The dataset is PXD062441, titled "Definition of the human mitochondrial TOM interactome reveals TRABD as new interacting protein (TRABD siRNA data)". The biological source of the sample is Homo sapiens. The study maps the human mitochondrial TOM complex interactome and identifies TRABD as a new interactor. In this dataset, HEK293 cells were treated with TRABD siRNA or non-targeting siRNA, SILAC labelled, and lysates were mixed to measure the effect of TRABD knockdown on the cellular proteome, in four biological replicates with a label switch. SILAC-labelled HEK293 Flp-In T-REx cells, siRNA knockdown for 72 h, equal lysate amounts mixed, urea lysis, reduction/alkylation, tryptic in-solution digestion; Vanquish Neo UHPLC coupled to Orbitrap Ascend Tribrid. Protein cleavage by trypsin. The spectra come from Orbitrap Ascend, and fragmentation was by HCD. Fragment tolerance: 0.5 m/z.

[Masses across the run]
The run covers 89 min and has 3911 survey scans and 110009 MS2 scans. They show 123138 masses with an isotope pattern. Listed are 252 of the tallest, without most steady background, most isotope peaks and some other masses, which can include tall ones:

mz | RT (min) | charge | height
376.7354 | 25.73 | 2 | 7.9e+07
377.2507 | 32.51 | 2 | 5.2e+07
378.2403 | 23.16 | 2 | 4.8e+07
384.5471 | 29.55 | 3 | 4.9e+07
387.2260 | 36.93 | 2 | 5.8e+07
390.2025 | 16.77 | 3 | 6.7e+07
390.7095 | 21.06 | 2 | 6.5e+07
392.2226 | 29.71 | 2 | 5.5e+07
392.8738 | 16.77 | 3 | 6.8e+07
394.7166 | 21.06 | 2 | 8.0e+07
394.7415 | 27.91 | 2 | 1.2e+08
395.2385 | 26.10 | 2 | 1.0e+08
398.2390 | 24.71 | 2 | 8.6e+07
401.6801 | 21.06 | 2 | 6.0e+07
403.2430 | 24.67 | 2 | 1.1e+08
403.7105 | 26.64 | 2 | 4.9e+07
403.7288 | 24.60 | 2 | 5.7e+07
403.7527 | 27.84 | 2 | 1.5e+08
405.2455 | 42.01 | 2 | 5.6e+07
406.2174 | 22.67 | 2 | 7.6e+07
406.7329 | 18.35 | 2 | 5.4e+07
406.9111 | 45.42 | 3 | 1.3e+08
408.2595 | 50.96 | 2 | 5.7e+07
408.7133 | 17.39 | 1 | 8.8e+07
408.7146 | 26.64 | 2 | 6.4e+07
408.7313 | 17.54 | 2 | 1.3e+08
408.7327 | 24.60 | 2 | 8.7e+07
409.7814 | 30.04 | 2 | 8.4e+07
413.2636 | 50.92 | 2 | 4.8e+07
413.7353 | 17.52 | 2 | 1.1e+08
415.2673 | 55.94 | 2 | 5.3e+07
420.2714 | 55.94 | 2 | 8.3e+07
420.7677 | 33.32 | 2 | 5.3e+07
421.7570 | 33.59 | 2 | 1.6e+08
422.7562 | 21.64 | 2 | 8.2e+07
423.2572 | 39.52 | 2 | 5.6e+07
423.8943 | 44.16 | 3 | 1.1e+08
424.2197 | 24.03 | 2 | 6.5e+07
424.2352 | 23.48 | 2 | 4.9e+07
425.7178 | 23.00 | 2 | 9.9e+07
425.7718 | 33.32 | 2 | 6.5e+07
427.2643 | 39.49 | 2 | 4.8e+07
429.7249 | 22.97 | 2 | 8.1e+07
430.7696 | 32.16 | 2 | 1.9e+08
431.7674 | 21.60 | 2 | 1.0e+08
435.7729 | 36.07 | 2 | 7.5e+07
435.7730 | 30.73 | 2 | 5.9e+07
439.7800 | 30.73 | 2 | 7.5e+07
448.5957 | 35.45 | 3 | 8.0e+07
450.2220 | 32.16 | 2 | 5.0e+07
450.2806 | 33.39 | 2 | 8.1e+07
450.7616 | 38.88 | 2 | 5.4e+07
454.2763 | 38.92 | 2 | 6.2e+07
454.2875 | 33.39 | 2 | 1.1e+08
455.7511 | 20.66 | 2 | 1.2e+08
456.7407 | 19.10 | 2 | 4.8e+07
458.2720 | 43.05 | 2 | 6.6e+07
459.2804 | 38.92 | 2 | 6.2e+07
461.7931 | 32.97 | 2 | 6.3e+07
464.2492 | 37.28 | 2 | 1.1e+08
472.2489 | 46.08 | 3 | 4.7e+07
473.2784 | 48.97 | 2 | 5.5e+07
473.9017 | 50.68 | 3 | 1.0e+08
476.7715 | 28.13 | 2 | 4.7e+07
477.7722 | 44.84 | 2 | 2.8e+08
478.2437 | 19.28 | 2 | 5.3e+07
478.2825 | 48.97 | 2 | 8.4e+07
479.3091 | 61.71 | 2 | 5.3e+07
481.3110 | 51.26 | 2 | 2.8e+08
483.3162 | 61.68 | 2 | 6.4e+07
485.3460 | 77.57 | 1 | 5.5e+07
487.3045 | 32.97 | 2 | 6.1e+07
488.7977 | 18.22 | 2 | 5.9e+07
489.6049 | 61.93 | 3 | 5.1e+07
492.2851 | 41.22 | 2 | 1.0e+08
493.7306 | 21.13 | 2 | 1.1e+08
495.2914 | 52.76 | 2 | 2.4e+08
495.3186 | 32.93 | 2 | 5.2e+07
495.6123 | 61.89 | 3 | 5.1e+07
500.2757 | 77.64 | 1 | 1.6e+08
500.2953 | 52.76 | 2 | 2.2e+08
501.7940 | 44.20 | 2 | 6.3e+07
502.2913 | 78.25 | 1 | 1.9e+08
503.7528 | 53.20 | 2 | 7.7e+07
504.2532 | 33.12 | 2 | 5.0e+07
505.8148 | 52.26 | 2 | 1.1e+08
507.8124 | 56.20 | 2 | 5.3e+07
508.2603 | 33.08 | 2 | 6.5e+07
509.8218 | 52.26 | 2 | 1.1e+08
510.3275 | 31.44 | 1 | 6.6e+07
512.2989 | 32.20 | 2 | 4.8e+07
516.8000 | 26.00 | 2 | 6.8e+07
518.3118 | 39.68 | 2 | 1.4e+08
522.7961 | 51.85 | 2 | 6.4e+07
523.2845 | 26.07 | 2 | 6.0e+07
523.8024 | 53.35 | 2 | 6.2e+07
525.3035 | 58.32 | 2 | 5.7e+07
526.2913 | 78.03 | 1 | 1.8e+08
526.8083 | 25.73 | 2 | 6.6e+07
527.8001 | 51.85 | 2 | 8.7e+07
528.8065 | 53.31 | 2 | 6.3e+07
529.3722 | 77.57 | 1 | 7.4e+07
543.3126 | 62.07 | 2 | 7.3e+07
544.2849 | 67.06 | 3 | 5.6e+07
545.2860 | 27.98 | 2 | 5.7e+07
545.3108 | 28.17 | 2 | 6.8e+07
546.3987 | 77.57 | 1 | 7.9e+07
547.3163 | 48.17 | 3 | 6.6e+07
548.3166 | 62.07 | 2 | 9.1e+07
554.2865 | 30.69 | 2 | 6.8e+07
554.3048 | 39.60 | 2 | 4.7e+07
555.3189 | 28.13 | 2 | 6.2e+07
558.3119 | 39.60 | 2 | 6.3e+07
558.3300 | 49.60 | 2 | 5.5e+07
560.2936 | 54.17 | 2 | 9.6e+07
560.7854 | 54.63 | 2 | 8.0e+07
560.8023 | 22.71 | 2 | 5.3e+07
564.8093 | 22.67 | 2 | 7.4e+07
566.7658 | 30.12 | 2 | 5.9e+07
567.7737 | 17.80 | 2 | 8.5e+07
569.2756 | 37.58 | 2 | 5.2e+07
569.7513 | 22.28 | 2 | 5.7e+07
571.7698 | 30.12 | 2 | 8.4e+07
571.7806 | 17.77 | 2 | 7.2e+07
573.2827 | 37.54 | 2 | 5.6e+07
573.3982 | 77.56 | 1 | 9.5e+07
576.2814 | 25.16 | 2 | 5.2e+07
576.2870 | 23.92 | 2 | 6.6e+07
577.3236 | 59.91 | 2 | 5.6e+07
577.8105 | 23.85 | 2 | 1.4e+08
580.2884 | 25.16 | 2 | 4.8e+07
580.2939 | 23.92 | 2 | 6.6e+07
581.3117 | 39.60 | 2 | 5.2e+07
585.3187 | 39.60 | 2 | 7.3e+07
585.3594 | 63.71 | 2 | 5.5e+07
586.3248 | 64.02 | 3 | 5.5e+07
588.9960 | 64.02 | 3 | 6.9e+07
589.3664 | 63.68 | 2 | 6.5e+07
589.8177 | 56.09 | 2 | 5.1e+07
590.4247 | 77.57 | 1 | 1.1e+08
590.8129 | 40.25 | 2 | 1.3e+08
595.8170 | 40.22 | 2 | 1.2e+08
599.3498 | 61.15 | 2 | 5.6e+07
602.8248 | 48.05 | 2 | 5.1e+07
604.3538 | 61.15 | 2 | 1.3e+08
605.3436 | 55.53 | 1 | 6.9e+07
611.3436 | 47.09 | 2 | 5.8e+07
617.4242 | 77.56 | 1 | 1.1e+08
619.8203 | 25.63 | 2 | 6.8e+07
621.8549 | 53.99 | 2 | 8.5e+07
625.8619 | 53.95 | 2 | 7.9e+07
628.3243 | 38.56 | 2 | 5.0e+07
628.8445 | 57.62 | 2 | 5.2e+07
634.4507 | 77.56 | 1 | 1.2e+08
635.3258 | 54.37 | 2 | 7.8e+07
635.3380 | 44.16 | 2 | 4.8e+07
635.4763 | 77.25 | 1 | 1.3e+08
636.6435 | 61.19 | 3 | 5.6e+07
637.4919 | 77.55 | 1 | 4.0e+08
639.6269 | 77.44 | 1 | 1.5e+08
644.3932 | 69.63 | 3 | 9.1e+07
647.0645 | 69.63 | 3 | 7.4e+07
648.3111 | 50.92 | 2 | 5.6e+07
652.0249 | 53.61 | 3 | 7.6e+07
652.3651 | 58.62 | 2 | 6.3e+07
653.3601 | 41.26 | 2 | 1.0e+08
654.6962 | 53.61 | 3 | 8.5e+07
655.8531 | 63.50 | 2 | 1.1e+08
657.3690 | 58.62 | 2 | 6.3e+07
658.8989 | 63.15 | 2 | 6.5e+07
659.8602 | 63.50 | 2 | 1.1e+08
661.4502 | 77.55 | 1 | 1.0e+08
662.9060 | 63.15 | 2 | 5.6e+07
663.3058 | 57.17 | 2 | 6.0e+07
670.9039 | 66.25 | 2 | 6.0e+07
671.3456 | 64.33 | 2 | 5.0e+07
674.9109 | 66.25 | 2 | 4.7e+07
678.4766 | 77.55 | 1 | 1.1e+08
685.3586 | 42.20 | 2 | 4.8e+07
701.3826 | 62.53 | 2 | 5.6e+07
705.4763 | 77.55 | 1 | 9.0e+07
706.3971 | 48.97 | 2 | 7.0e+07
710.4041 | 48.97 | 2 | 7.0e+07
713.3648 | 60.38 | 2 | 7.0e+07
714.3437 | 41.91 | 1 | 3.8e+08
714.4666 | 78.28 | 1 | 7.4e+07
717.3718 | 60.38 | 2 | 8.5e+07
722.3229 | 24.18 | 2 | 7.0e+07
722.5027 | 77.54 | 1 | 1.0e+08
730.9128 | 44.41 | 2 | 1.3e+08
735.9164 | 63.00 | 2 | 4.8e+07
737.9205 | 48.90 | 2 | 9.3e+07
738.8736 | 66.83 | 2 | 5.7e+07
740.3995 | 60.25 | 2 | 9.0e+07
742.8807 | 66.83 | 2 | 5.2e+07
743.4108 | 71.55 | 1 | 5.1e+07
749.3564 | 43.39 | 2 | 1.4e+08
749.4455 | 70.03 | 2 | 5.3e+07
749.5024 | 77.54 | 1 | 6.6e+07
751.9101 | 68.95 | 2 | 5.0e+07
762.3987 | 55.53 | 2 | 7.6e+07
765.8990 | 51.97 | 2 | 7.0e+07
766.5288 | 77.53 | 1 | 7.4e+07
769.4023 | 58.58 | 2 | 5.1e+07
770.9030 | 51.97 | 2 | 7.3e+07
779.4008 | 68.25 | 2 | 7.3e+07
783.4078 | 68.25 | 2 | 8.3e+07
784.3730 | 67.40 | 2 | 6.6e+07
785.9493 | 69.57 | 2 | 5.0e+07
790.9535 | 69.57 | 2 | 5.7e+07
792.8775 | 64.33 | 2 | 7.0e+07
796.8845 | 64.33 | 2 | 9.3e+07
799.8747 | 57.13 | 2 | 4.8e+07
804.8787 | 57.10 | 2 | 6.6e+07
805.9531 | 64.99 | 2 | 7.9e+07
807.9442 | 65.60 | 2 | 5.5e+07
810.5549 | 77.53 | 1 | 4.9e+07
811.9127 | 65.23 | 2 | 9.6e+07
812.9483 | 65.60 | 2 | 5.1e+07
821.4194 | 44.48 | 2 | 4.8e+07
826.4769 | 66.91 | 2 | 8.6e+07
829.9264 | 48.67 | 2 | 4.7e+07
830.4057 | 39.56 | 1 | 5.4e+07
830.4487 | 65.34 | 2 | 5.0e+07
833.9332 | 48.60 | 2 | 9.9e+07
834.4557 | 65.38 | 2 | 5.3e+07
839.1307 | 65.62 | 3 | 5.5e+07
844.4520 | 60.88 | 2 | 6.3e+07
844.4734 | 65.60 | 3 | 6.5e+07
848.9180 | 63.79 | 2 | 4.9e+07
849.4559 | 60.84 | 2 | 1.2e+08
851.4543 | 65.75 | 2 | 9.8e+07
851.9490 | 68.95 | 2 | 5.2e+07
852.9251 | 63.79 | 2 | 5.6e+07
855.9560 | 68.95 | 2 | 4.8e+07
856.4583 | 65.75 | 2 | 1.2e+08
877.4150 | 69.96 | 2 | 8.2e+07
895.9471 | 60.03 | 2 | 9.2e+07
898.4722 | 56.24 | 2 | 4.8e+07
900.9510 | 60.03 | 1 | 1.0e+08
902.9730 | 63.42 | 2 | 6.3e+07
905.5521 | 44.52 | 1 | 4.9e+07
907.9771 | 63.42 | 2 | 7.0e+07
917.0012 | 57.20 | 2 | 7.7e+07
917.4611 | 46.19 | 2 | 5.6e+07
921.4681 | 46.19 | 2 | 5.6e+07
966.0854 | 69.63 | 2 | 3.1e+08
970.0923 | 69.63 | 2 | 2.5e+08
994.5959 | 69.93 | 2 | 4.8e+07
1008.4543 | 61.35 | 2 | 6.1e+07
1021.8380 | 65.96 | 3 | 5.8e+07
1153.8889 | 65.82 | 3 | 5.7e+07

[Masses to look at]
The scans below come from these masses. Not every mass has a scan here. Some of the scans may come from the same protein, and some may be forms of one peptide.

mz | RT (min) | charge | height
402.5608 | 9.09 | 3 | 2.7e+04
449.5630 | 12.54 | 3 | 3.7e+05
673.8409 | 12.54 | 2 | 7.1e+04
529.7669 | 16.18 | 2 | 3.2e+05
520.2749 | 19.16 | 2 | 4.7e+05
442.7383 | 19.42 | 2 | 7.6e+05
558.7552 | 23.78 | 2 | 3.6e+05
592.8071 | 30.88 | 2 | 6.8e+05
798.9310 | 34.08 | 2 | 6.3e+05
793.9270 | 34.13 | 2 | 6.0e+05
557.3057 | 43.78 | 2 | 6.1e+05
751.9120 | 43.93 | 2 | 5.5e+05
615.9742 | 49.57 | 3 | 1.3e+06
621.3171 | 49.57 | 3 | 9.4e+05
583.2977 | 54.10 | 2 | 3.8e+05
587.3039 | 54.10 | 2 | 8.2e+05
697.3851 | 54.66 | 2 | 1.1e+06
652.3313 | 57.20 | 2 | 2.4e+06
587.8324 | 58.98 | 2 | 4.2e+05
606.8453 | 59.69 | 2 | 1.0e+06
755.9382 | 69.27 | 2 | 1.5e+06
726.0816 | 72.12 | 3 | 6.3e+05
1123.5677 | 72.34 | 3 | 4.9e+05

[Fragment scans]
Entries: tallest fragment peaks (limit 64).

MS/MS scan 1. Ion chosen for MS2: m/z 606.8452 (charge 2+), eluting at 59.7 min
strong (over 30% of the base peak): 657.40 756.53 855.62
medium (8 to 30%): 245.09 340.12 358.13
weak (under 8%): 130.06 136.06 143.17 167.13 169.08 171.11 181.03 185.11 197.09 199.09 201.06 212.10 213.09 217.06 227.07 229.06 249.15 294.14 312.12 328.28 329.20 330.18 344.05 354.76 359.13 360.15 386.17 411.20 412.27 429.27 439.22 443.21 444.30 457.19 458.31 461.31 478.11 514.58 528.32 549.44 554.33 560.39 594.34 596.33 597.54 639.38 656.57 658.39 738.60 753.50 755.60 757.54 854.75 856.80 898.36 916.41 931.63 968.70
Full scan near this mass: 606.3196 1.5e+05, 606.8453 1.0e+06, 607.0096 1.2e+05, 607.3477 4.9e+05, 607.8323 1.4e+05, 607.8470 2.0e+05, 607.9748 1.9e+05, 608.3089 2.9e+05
Ranking:
#1 EDIVVPVYLR[Label:13C(6)15N(4)] [0.99]
From: Ubiquitin carboxyl-terminal hydrolase 11 (USP11, P51784)
Peak annotations:
m/z 136.06: immonium Y
m/z 167.13: y1-H2O
m/z 185.11: y1
m/z 217.06: a2
m/z 227.07: b2-H2O
m/z 245.09: b2
m/z 329.20: y5++
m/z 340.12: b3-H2O
m/z 358.13: b3
m/z 359.13: b3 isotope
m/z 429.27: a4
m/z 439.22: b4-H2O
m/z 443.21: y3-H2O
m/z 457.19: b4
m/z 458.31: b4 isotope
m/z 461.31: y3
m/z 560.39: y4
m/z 639.38: y5-H2O
m/z 657.40: y5
m/z 658.39: y5 isotope
m/z 756.53: y6
m/z 757.54: y6 isotope
m/z 855.62: y7
m/z 856.80: y7 isotope
m/z 968.70: y8

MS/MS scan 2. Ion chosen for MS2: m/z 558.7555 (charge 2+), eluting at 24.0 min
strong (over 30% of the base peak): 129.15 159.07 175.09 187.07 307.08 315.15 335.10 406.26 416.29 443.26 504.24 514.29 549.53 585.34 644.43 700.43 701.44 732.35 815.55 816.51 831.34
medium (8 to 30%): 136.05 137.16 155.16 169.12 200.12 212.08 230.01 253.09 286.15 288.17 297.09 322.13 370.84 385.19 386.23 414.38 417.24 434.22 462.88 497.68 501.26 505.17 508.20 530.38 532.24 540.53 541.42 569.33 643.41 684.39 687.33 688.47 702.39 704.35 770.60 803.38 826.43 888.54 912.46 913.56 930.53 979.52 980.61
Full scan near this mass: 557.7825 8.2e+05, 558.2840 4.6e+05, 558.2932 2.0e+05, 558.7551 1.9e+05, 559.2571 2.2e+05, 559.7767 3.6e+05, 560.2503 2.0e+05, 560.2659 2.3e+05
Ranking:
#1 HDC[Carbamidomethyl]VGYVMK[Label:13C(6)15N(2)] [0.85]
From: Ubiquitin carboxyl-terminal hydrolase 11 (USP11, P51784)
Peak annotations:
m/z 136.05: immonium Y
m/z 137.16: y1-H2O
m/z 155.16: y1
m/z 253.09: b2
m/z 286.15: y2
m/z 385.19: y3 or a3
m/z 416.29: b7++
m/z 549.53: precursor-H2O++
m/z 569.33: b5
m/z 704.35: y6
m/z 732.35: b6
m/z 831.34: b7
m/z 979.52: y8
m/z 980.61: y8 isotope

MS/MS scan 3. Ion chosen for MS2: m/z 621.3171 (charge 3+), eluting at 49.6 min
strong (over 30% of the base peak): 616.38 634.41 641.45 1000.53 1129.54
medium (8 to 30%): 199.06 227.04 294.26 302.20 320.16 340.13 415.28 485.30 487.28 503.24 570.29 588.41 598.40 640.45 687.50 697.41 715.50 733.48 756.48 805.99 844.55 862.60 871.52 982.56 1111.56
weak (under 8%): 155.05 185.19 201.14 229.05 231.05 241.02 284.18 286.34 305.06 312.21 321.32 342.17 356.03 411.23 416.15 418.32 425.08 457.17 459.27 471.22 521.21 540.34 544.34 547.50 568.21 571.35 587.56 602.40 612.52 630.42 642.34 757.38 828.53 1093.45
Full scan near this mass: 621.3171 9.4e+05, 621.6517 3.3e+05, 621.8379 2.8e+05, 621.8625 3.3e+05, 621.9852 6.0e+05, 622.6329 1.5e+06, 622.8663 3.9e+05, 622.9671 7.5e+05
Ranking:
#1 EGK[Label:13C(6)15N(2)]PTIVEEDDPELFK[Label:13C(6)15N(2)] [0.99]
From: DnaJ homolog subfamily C member 8 (DNAJC8, O75937)
Peak annotations:
m/z 155.05: y1
m/z 284.18: y2-H2O
m/z 302.20: y2
m/z 415.28: y3
m/z 487.28: b9-H2O++
m/z 503.24: b5-H2O
m/z 521.21: b5
m/z 544.34: y4
m/z 602.40: b11-H2O++
m/z 616.38: b6-H2O
m/z 634.41: b6
m/z 641.45: y5
m/z 642.34: y5 isotope
m/z 715.50: b7-H2O or b13-H2O++
m/z 733.48: b7
m/z 756.48: y6
m/z 757.38: y6 isotope
m/z 844.55: b8-H2O
m/z 862.60: b8
m/z 871.52: y7
m/z 1000.53: y8
m/z 1111.56: y9-H2O
m/z 1129.54: y9

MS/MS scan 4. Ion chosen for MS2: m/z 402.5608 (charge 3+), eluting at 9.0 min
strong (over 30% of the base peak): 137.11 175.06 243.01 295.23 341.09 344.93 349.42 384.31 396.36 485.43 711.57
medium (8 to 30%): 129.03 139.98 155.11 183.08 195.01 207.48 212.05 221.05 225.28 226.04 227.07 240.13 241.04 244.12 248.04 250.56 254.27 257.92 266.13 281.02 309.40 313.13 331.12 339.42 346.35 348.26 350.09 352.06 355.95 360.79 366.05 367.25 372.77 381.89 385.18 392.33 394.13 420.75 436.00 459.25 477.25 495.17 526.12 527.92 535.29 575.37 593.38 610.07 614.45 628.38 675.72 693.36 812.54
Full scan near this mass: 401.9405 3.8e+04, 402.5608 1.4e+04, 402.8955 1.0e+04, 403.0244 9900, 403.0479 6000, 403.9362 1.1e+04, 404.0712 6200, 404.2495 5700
Ranking:
#1 K[Label:13C(6)15N(2)]EQTPEHGK[Label:13C(6)15N(2)]K[Label:13C(6)15N(2)] [0.99]
From: Ribosomal L1 domain-containing protein 1 (RSL1D1, O76021)
Peak annotations:
m/z 137.11: y1-H2O
m/z 155.11: y1
m/z 266.13: b2
m/z 348.26: y3
m/z 394.13: b3
m/z 477.25: b4-H2O
m/z 485.43: y4
m/z 495.17: b4
m/z 535.29: y9++
m/z 614.45: y5
m/z 711.57: y6
m/z 812.54: y7

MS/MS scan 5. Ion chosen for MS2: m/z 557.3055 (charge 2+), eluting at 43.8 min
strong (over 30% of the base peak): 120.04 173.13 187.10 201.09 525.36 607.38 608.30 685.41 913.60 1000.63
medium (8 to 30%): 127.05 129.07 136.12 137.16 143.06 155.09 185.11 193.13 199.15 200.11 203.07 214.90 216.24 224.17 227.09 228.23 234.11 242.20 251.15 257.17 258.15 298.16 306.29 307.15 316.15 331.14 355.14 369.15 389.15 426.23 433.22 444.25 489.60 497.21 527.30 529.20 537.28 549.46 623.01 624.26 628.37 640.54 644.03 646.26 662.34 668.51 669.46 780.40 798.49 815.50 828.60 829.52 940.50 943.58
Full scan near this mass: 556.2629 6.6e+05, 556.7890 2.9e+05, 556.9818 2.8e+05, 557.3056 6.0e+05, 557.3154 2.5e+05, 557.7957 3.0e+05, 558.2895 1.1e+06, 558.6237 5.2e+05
Ranking:
#1 ISDLC[Carbamidomethyl]VALSK[Label:13C(6)15N(2)] [0.99]
From: Ubiquitin carboxyl-terminal hydrolase 11 (USP11, P51784)
Peak annotations:
m/z 137.16: y1-H2O
m/z 155.09: y1
m/z 173.13: a2
m/z 201.09: b2
m/z 224.17: y2-H2O
m/z 242.20: y2
m/z 298.16: b3-H2O
m/z 316.15: b3
m/z 355.14: y3
m/z 426.23: y4
m/z 525.36: y5
m/z 685.41: y6
m/z 798.49: y7
m/z 913.60: y8
m/z 1000.63: y9

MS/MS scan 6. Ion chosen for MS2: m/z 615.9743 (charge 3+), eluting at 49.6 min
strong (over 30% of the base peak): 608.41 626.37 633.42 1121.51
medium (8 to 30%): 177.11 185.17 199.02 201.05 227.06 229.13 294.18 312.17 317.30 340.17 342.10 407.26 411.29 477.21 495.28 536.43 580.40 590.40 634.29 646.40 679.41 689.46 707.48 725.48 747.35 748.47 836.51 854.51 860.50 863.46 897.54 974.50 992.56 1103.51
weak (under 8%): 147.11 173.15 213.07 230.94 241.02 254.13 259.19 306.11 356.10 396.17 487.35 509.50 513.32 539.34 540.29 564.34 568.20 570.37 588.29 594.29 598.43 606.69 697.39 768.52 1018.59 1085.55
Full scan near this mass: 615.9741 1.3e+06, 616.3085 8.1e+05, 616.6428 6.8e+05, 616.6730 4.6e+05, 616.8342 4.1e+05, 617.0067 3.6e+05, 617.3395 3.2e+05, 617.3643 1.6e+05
Ranking:
#1 EGKPTIVEEDDPELFK [0.99]
From: DnaJ homolog subfamily C member 8 (DNAJC8, O75937)
Peak annotations:
m/z 147.11: y1
m/z 294.18: y2
m/z 317.30: y5++
m/z 407.26: y3
m/z 495.28: b5-H2O
m/z 513.32: b5
m/z 536.43: y4
m/z 608.41: b6-H2O
m/z 626.37: b6
m/z 633.42: y5
m/z 634.29: y5 isotope
m/z 707.48: b7-H2O
m/z 725.48: b7
m/z 748.47: y6
m/z 836.51: b8-H2O
m/z 854.51: b8
m/z 863.46: y7
m/z 974.50: y8-H2O
m/z 992.56: y8
m/z 1103.51: y9-H2O
m/z 1121.51: y9

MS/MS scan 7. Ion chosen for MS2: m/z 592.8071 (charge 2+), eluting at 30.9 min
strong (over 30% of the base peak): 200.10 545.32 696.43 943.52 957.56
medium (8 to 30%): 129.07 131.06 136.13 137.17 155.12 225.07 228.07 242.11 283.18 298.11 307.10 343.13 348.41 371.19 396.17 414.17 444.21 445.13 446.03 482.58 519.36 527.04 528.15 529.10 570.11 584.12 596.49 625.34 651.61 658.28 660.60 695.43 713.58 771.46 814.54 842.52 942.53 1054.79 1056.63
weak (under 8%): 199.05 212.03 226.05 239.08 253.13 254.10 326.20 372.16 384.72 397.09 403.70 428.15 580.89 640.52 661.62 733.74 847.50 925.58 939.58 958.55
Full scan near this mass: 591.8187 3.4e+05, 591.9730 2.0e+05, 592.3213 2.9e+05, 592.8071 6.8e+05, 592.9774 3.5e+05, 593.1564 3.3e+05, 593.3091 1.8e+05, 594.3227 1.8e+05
Ranking:
#1 [Carbamidomethyl]-AVDALLTHC[Carbamidomethyl]K [0.65]
From: Ribosomal L1 domain-containing protein 1 (RSL1D1, O76021), if the peptide is right
Peak annotations:
m/z 129.07: b1
m/z 200.10: a2
m/z 228.07: b2
m/z 307.10: y2
m/z 326.20: b3-NH3
m/z 343.13: b3
m/z 396.17: b4-H2O
m/z 414.17: b4
m/z 444.21: y3
m/z 445.13: y3 isotope
m/z 529.10: y9++
m/z 545.32: y4
m/z 584.12: precursor-H2O++
m/z 658.28: y5
m/z 771.46: y6
m/z 842.52: y7
m/z 939.58: y8-H2O
m/z 957.56: y8
m/z 958.55: y8 isotope
m/z 1056.63: y9

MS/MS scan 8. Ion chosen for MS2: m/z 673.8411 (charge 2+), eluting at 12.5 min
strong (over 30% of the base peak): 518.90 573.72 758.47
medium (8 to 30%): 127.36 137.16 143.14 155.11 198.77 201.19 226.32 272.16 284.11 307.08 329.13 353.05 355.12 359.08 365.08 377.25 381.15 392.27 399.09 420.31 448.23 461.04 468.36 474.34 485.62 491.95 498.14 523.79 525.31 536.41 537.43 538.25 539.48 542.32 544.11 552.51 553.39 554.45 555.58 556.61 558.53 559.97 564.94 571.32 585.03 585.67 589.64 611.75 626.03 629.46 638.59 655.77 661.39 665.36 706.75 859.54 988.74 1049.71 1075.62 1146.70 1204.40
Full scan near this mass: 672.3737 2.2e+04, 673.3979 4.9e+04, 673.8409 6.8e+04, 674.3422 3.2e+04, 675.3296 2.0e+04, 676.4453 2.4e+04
Ranking:
#1 AAESETPGK[Label:13C(6)15N(2)]SPEK[Label:13C(6)15N(2)] [0.99]
From: Ribosomal L1 domain-containing protein 1 (RSL1D1, O76021)
Peak annotations:
m/z 137.16: y1-H2O
m/z 143.14: b2
m/z 155.11: y1
m/z 272.16: b3
m/z 284.11: y2
m/z 359.08: b4
m/z 381.15: y3
m/z 468.36: y4
m/z 571.32: b6-H2O
m/z 638.59: y12++
m/z 661.39: y6
m/z 758.47: y7
m/z 859.54: y8
m/z 1075.62: y10

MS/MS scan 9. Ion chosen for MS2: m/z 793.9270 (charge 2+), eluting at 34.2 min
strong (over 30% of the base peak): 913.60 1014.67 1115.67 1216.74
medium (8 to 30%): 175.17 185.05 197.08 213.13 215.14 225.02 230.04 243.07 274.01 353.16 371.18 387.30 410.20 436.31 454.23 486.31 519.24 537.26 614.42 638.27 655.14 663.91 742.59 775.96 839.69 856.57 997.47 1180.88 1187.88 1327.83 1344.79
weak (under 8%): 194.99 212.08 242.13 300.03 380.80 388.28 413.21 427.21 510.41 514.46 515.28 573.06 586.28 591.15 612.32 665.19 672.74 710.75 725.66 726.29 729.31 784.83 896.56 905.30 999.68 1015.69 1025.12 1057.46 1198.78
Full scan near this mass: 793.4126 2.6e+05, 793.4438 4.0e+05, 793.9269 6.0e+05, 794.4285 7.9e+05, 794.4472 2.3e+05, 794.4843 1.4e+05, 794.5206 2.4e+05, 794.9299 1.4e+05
Ranking:
#1 EIQTTTGNQQVLVR [0.99]
From: Retinol dehydrogenase 11 (RDH11, Q8TC12)
Peak annotations:
m/z 175.17: y1
m/z 215.14: a2
m/z 225.02: b2-H2O
m/z 243.07: b2
m/z 353.16: b3-H2O
m/z 371.18: b3
m/z 387.30: y3
m/z 388.28: y3 isotope
m/z 454.23: b4-H2O
m/z 486.31: y4
m/z 614.42: y5
m/z 663.91: y12-H2O++
m/z 742.59: y6
m/z 856.57: y7
m/z 896.56: y8-NH3
m/z 913.60: y8
m/z 1014.67: y9
m/z 1015.69: y9 isotope
m/z 1115.67: y10
m/z 1198.78: y11-H2O
m/z 1216.74: y11
m/z 1327.83: y12-NH3
m/z 1344.79: y12

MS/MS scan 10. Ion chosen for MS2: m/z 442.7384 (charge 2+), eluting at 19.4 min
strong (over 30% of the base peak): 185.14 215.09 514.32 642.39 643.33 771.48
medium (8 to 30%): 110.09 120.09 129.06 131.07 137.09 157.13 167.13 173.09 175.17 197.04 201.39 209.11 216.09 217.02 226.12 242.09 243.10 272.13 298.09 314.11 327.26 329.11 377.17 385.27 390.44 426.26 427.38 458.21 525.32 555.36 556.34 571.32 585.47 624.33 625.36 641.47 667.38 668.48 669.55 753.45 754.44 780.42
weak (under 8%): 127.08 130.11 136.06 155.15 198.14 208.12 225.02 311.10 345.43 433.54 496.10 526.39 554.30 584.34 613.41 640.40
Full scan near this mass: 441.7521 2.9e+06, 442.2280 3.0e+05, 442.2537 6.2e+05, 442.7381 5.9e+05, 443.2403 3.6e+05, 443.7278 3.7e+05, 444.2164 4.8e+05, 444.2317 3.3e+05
Ranking:
#1 IEAIEGSR[Label:13C(6)15N(4)] [0.99]
From: Ubiquitin carboxyl-terminal hydrolase 11 (USP11, P51784)
Peak annotations:
m/z 167.13: y1-H2O
m/z 185.14: y1
m/z 215.09: a2
m/z 225.02: b2-H2O
m/z 243.10: b2
m/z 272.13: y2
m/z 311.10: y3-H2O
m/z 314.11: b3
m/z 329.11: y3
m/z 458.21: y4
m/z 554.30: y5-NH3
m/z 571.32: y5
m/z 613.41: b6
m/z 624.33: y6-H2O
m/z 625.36: y6-NH3
m/z 642.39: y6
m/z 771.48: y7

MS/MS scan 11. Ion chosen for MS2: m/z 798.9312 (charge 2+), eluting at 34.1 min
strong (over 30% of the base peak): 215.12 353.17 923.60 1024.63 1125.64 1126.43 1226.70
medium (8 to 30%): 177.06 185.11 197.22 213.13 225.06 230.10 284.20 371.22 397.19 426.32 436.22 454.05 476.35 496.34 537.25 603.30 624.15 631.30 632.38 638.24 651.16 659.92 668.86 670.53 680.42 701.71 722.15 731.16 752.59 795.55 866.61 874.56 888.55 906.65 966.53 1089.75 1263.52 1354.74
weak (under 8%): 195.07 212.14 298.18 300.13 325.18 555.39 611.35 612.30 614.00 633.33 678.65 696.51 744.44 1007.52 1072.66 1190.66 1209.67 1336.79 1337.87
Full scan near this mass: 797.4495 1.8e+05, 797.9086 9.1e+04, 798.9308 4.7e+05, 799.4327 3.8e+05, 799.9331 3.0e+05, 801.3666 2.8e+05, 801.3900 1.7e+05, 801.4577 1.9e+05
Against scan 9, this peptide measures about 10.01 Da heavier. The peaks in common include scan 9's b3. Shifted by that mass: scan 9's y1 to 185.11, y3 to 397.19, y4 to 496.34, y6 to 752.59, y7 to 866.61.
Ranking:
#1 EIQTTTGNQQVLVR[Label:13C(6)15N(4)] [0.99]
From: Retinol dehydrogenase 11 (RDH11, Q8TC12)
Peak annotations:
m/z 185.11: y1
m/z 215.12: a2
m/z 225.06: b2-H2O
m/z 284.20: y2
m/z 353.17: b3-H2O
m/z 371.22: b3
m/z 397.19: y3
m/z 496.34: y4
m/z 555.39: b5-H2O
m/z 614.00: y11++
m/z 668.86: y12-H2O++
m/z 752.59: y6
m/z 866.61: y7
m/z 923.60: y8
m/z 1007.52: y9-NH3
m/z 1024.63: y9
m/z 1125.64: y10
m/z 1209.67: y11-NH3
m/z 1226.70: y11
m/z 1336.79: y12-H2O
m/z 1337.87: y12-NH3
m/z 1354.74: y12

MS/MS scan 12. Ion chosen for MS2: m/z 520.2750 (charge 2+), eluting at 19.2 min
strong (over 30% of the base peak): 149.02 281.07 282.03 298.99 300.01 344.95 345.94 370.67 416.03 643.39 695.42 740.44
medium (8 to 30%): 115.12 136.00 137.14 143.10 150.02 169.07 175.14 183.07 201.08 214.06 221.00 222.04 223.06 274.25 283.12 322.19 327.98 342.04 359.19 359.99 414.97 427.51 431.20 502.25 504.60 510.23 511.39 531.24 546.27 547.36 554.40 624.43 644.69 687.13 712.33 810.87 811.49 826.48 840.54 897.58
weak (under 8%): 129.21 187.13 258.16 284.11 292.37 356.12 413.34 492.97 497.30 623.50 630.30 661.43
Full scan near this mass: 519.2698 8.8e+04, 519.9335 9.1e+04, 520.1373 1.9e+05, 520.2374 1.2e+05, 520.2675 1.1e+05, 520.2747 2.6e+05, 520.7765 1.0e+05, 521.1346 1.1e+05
Ranking:
#1 AAAMANNLQK[Label:13C(6)15N(2)] [0.99]
From: RNA-binding protein 39 (RBM39, Q14498)
Peak annotations:
m/z 115.12: a2
m/z 143.10: b2
m/z 214.06: b3
m/z 344.95: b4
m/z 416.03: b5
m/z 510.23: y4
m/z 511.39: precursor-H2O++
m/z 624.43: y5
m/z 695.42: y6
m/z 826.48: y7
m/z 897.58: y8

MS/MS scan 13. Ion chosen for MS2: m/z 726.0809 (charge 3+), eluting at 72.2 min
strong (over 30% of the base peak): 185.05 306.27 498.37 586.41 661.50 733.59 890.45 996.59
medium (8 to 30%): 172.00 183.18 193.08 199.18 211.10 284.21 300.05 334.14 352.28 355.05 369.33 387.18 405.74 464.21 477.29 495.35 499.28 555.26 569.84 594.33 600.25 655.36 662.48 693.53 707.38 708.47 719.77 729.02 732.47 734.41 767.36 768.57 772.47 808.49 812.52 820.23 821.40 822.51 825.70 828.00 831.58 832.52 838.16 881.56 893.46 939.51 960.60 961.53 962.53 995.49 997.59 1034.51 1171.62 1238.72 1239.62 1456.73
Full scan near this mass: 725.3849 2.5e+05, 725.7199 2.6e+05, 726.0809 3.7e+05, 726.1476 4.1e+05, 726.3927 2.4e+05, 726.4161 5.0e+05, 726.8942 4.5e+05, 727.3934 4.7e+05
Ranking:
#1 LGLIPLISDDIVDK[Label:13C(6)15N(2)]LQYSR[Label:13C(6)15N(4)] [0.45]
From: DNA-directed RNA polymerase II subunit RPB3 (POLR2C, P19387), if the peptide is right
Peak annotations:
m/z 185.05: y1
m/z 284.21: b3
m/z 464.21: y7++
m/z 729.02: y12++
m/z 812.52: y6
m/z 890.45: y15++
m/z 996.59: b18++
m/z 1456.73: y12

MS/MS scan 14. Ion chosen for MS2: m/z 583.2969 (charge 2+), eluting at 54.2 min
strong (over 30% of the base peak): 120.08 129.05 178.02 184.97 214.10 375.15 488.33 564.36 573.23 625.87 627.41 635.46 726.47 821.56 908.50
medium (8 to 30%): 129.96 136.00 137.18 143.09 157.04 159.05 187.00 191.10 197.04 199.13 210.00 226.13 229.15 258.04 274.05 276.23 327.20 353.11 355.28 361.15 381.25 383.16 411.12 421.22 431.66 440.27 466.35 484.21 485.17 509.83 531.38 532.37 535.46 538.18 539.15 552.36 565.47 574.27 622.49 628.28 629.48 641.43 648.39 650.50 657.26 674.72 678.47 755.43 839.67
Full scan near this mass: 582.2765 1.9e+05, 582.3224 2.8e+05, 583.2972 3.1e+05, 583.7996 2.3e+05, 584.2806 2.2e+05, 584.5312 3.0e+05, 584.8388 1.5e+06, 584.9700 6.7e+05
Ranking:
#1 AGESWFLVEK [0.99]
From: Ubiquitin carboxyl-terminal hydrolase 11 (USP11, P51784)
Peak annotations:
m/z 120.08: immonium F
m/z 129.05: b2
m/z 159.05: immonium W
m/z 276.23: y2
m/z 327.20: b4-H2O
m/z 375.15: y3
m/z 488.33: y4
m/z 531.38: b5
m/z 635.46: y5
m/z 678.47: b6
m/z 821.56: y6
m/z 908.50: y7

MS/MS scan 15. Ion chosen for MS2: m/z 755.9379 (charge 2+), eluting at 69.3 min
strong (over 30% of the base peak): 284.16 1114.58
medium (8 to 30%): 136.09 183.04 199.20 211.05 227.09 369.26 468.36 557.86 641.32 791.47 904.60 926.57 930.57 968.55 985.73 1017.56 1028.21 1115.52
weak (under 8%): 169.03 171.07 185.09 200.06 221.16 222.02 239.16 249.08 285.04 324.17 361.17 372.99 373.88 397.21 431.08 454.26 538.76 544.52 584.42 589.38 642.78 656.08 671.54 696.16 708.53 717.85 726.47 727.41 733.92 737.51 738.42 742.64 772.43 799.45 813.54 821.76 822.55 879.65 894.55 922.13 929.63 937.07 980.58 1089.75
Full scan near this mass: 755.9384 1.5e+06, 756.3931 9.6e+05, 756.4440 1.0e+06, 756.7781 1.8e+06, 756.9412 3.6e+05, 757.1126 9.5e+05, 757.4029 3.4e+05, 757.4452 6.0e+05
Ranking:
#1 LGLIPLISDDIVDK [0.99]
From: DNA-directed RNA polymerase II subunit RPB3 (POLR2C, P19387)
Peak annotations:
m/z 171.07: b2
m/z 284.16: b3
m/z 361.17: y3
m/z 369.26: a4
m/z 397.21: b4
m/z 557.86: y10++
m/z 791.47: y7
m/z 894.55: a9
m/z 904.60: b9-H2O or y8
m/z 1017.56: y9
m/z 1114.58: y10
m/z 1115.52: y10 isotope

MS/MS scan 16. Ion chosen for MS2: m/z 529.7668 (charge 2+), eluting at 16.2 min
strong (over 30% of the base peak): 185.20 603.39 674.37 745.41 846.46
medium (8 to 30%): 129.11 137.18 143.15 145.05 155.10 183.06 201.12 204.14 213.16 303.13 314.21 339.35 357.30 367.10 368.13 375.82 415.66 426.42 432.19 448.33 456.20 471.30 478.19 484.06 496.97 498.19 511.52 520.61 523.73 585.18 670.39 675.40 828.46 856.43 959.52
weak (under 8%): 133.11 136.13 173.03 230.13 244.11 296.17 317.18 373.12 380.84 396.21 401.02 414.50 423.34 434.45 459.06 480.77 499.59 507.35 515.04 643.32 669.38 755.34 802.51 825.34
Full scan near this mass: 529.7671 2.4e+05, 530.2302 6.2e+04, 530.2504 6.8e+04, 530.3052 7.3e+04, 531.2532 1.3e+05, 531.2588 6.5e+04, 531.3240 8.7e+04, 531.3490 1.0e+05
Ranking:
#1 VLTAAGNSC[Carbamidomethyl]R[Label:13C(6)15N(4)] [0.99]
From: THO complex subunit 6 (THOC6, Q86W42)
Peak annotations:
m/z 185.20: y1 or a2
m/z 213.16: b2
m/z 296.17: b3-H2O
m/z 314.21: b3
m/z 357.30: a4
m/z 432.19: y3
m/z 456.20: b5
m/z 603.39: y5
m/z 674.37: y6
m/z 675.40: y6 isotope
m/z 745.41: y7
m/z 828.46: y8-H2O
m/z 846.46: y8
m/z 856.43: b9-H2O
m/z 959.52: y9

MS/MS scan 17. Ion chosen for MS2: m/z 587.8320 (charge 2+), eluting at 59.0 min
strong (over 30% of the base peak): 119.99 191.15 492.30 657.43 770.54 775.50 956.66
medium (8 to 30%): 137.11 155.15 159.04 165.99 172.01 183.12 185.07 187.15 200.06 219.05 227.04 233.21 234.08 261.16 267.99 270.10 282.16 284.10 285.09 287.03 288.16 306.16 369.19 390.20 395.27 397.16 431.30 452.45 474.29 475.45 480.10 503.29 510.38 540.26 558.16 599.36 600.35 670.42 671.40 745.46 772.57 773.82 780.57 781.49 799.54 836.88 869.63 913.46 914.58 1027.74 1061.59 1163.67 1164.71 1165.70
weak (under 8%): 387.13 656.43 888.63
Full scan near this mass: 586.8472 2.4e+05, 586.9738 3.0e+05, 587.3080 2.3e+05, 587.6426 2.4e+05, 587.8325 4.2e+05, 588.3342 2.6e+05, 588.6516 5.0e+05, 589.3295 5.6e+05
Ranking:
#1 FASVLPEYLK[Label:13C(6)15N(2)] [0.99]
From: Condensin-2 complex subunit G2 (NCAPG2, Q86XI2)
Peak annotations:
m/z 137.11: y1-H2O
m/z 155.15: y1
m/z 191.15: a2
m/z 219.05: b2
m/z 288.16: b3-H2O
m/z 306.16: b3
m/z 387.13: b4-H2O
m/z 431.30: y3
m/z 657.43: y5
m/z 770.54: y6
m/z 869.63: y7
m/z 956.66: y8
m/z 1027.74: y9

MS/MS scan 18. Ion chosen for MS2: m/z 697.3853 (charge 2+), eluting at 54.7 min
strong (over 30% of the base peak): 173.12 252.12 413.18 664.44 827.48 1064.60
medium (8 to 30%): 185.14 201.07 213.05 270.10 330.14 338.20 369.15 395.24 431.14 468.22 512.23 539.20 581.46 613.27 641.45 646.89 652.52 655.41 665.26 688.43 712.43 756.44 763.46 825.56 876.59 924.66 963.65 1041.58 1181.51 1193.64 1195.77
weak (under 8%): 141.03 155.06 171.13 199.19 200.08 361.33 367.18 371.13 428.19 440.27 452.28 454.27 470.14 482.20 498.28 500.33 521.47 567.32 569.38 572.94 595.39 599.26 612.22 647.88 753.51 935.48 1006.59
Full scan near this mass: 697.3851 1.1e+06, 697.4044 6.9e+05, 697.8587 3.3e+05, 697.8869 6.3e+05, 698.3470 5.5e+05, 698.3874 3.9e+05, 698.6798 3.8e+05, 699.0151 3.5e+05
Ranking:
#1 SLETSLVPLSDPK[Label:13C(6)15N(2)] [0.99]
From: Galactokinase (GALK1, P51570)
Peak annotations:
m/z 155.06: y1
m/z 173.12: a2
m/z 201.07: b2
m/z 252.12: y2
m/z 330.14: b3
m/z 367.18: y3
m/z 413.18: b4-H2O
m/z 431.14: b4
m/z 454.27: y4
m/z 482.20: y9++
m/z 500.33: b5-H2O
m/z 567.32: y5
m/z 613.27: b6-H2O
m/z 664.44: y6
m/z 665.26: y6 isotope
m/z 688.43: precursor-H2O++
m/z 712.43: b7-H2O
m/z 763.46: y7
m/z 827.48: b8
m/z 876.59: y8
m/z 963.65: y9
m/z 1064.60: y10
m/z 1193.64: y11

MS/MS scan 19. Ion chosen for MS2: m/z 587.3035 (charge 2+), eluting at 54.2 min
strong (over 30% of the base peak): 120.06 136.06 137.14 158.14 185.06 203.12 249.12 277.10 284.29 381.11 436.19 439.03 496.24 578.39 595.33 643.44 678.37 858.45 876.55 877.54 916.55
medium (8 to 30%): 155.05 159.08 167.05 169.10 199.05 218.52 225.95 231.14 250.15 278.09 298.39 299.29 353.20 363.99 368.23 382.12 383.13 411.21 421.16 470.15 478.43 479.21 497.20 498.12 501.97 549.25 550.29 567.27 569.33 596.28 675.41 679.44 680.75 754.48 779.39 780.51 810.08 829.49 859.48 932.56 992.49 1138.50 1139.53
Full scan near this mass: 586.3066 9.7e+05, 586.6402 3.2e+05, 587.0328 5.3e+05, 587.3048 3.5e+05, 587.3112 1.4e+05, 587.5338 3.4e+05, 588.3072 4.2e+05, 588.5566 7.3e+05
Against scan 14, this peptide measures about 8.01 Da heavier. Recurring here: that scan's b6. Moved by the same mass: scan 14's y2 to 284.29, y4 to 496.24, y5 to 643.44, y6 to 829.49, y7 to 916.55.
Ranking:
#1 AGESWFLVEK[Label:13C(6)15N(2)] [0.99]
From: Ubiquitin carboxyl-terminal hydrolase 11 (USP11, P51784)
Peak annotations:
m/z 120.06: immonium F
m/z 155.05: y1
m/z 284.29: y2
m/z 478.43: y4-H2O
m/z 496.24: y4
m/z 578.39: precursor-H2O++
m/z 643.44: y5
m/z 678.37: b6
m/z 829.49: y6
m/z 916.55: y7

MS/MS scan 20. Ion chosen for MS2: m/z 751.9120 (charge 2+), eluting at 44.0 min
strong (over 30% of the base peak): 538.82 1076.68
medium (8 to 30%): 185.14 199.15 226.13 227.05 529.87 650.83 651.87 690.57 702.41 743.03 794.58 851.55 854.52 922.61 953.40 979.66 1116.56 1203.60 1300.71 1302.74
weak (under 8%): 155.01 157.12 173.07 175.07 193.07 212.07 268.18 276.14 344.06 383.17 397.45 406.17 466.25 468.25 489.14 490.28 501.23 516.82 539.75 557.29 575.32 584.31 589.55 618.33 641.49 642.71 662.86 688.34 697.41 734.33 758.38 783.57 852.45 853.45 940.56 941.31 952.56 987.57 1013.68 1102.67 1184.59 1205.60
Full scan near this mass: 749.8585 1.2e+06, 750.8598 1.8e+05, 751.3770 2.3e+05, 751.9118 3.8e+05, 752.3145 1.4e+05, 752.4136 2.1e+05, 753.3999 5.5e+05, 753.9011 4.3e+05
Ranking:
#1 VTPEPGAGPTQGLLR[Label:13C(6)15N(4)] [0.99]
From: Transcriptional repressor p66-alpha (GATAD2A, Q86YP4)
Peak annotations:
m/z 185.14: y1
m/z 468.25: y4
m/z 529.87: y11-H2O++
m/z 538.82: y11++
m/z 651.87: y13++
m/z 697.41: y6
m/z 702.41: y14++
m/z 743.03: precursor-H2O++
m/z 794.58: y7
m/z 851.55: y8
m/z 852.45: y8 isotope
m/z 922.61: y9
m/z 979.66: y10
m/z 1076.68: y11
m/z 1300.71: b14-H2O
m/z 1302.74: y13

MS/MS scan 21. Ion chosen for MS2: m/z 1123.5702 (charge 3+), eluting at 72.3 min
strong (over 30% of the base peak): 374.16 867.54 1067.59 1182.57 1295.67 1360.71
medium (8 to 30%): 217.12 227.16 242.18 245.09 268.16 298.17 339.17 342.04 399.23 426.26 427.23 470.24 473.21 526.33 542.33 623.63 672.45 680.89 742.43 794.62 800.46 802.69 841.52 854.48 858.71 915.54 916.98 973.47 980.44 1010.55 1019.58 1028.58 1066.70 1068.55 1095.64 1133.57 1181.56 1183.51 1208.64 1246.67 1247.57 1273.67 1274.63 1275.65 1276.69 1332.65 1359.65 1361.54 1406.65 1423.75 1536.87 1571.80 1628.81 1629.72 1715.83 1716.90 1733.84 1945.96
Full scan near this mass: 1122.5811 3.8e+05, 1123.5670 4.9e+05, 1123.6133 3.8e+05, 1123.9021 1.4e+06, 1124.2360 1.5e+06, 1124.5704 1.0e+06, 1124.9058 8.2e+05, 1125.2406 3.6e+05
Ranking:
#1 LTR[Label:13C(6)15N(4)]PGSSYFNLNPFEVLQIDPEVTDEEIK[Label:13C(6)15N(2)] [0.99]
From: DnaJ homolog subfamily C member 8 (DNAJC8, O75937)
Peak annotations:
m/z 268.16: y2 or b5++
m/z 526.33: y4
m/z 680.89: b12++
m/z 742.43: y6
m/z 841.52: y7
m/z 854.48: b8-H2O
m/z 867.54: b15++
m/z 916.98: b16++
m/z 973.47: b17++
m/z 1019.58: b9
m/z 1028.58: b18-H2O++
m/z 1067.59: y9
m/z 1068.55: y9 isotope
m/z 1133.57: b10
m/z 1182.57: y10
m/z 1183.51: y10 isotope
m/z 1246.67: b11
m/z 1247.57: b11 isotope
m/z 1295.67: y11
m/z 1360.71: b12
m/z 1361.54: b12 isotope
m/z 1406.65: y12-NH3
m/z 1423.75: y12
m/z 1536.87: y13
m/z 1628.81: y28++
m/z 1715.83: b15-H2O
m/z 1716.90: b15-H2O isotope
m/z 1733.84: b15
m/z 1945.96: b17

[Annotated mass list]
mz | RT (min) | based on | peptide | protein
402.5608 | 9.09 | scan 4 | K[Label:13C(6)15N(2)]EQTPEHGK[Label:13C(6)15N(2)]K[Label:13C(6)15N(2)] | RSL1D1
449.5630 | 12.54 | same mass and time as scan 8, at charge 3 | AAESETPGK[Label:13C(6)15N(2)]SPEK[Label:13C(6)15N(2)] | RSL1D1
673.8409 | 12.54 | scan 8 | AAESETPGK[Label:13C(6)15N(2)]SPEK[Label:13C(6)15N(2)] | RSL1D1
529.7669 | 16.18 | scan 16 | VLTAAGNSC[Carbamidomethyl]R[Label:13C(6)15N(4)] | THOC6
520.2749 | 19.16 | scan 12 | AAAMANNLQK[Label:13C(6)15N(2)] | RBM39
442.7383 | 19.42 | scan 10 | IEAIEGSR[Label:13C(6)15N(4)] | USP11
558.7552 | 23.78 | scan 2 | HDC[Carbamidomethyl]VGYVMK[Label:13C(6)15N(2)] | USP11
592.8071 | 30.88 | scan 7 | [Carbamidomethyl]-AVDALLTHC[Carbamidomethyl]K (uncertain) | RSL1D1, if the peptide is right
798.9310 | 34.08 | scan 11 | EIQTTTGNQQVLVR[Label:13C(6)15N(4)] | RDH11
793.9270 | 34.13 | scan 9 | EIQTTTGNQQVLVR | RDH11
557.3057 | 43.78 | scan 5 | ISDLC[Carbamidomethyl]VALSK[Label:13C(6)15N(2)] | USP11
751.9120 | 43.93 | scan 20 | VTPEPGAGPTQGLLR[Label:13C(6)15N(4)] | GATAD2A
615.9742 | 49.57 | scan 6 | EGKPTIVEEDDPELFK | DNAJC8
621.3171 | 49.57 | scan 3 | EGK[Label:13C(6)15N(2)]PTIVEEDDPELFK[Label:13C(6)15N(2)] | DNAJC8
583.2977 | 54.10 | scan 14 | AGESWFLVEK | USP11
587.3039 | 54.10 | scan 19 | AGESWFLVEK[Label:13C(6)15N(2)] | USP11
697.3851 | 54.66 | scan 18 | SLETSLVPLSDPK[Label:13C(6)15N(2)] | GALK1
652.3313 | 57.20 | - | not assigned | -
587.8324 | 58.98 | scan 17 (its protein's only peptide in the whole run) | FASVLPEYLK[Label:13C(6)15N(2)] | NCAPG2 (rests on one peptide)
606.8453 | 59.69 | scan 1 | EDIVVPVYLR[Label:13C(6)15N(4)] | USP11
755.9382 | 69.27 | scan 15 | LGLIPLISDDIVDK | POLR2C
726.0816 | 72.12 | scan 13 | LGLIPLISDDIVDK[Label:13C(6)15N(2)]LQYSR[Label:13C(6)15N(4)] (only a guess) | POLR2C, if the peptide is right
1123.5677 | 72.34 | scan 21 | LTR[Label:13C(6)15N(4)]PGSSYFNLNPFEVLQIDPEVTDEEIK[Label:13C(6)15N(2)] | DNAJC8

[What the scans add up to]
- Scans 1, 2, 5, 10, 14 and 19: 5 peptides of Ubiquitin carboxyl-terminal hydrolase 11 (USP11, P51784). These scans cover residues 98-107, 522-531, 578-595 and 767-775 of its 963 residues.
- Scans 3, 6 and 21: 2 peptides of DnaJ homolog subfamily C member 8 (DNAJC8, O75937). These scans cover residues 46-74 and 144-159 of its 253 residues.
- Scans 4 and 8: 2 peptides of Ribosomal L1 domain-containing protein 1 (RSL1D1, O76021). These scans cover residues 337-346 and 418-430 of its 490 residues. Scan 7 may belong here too.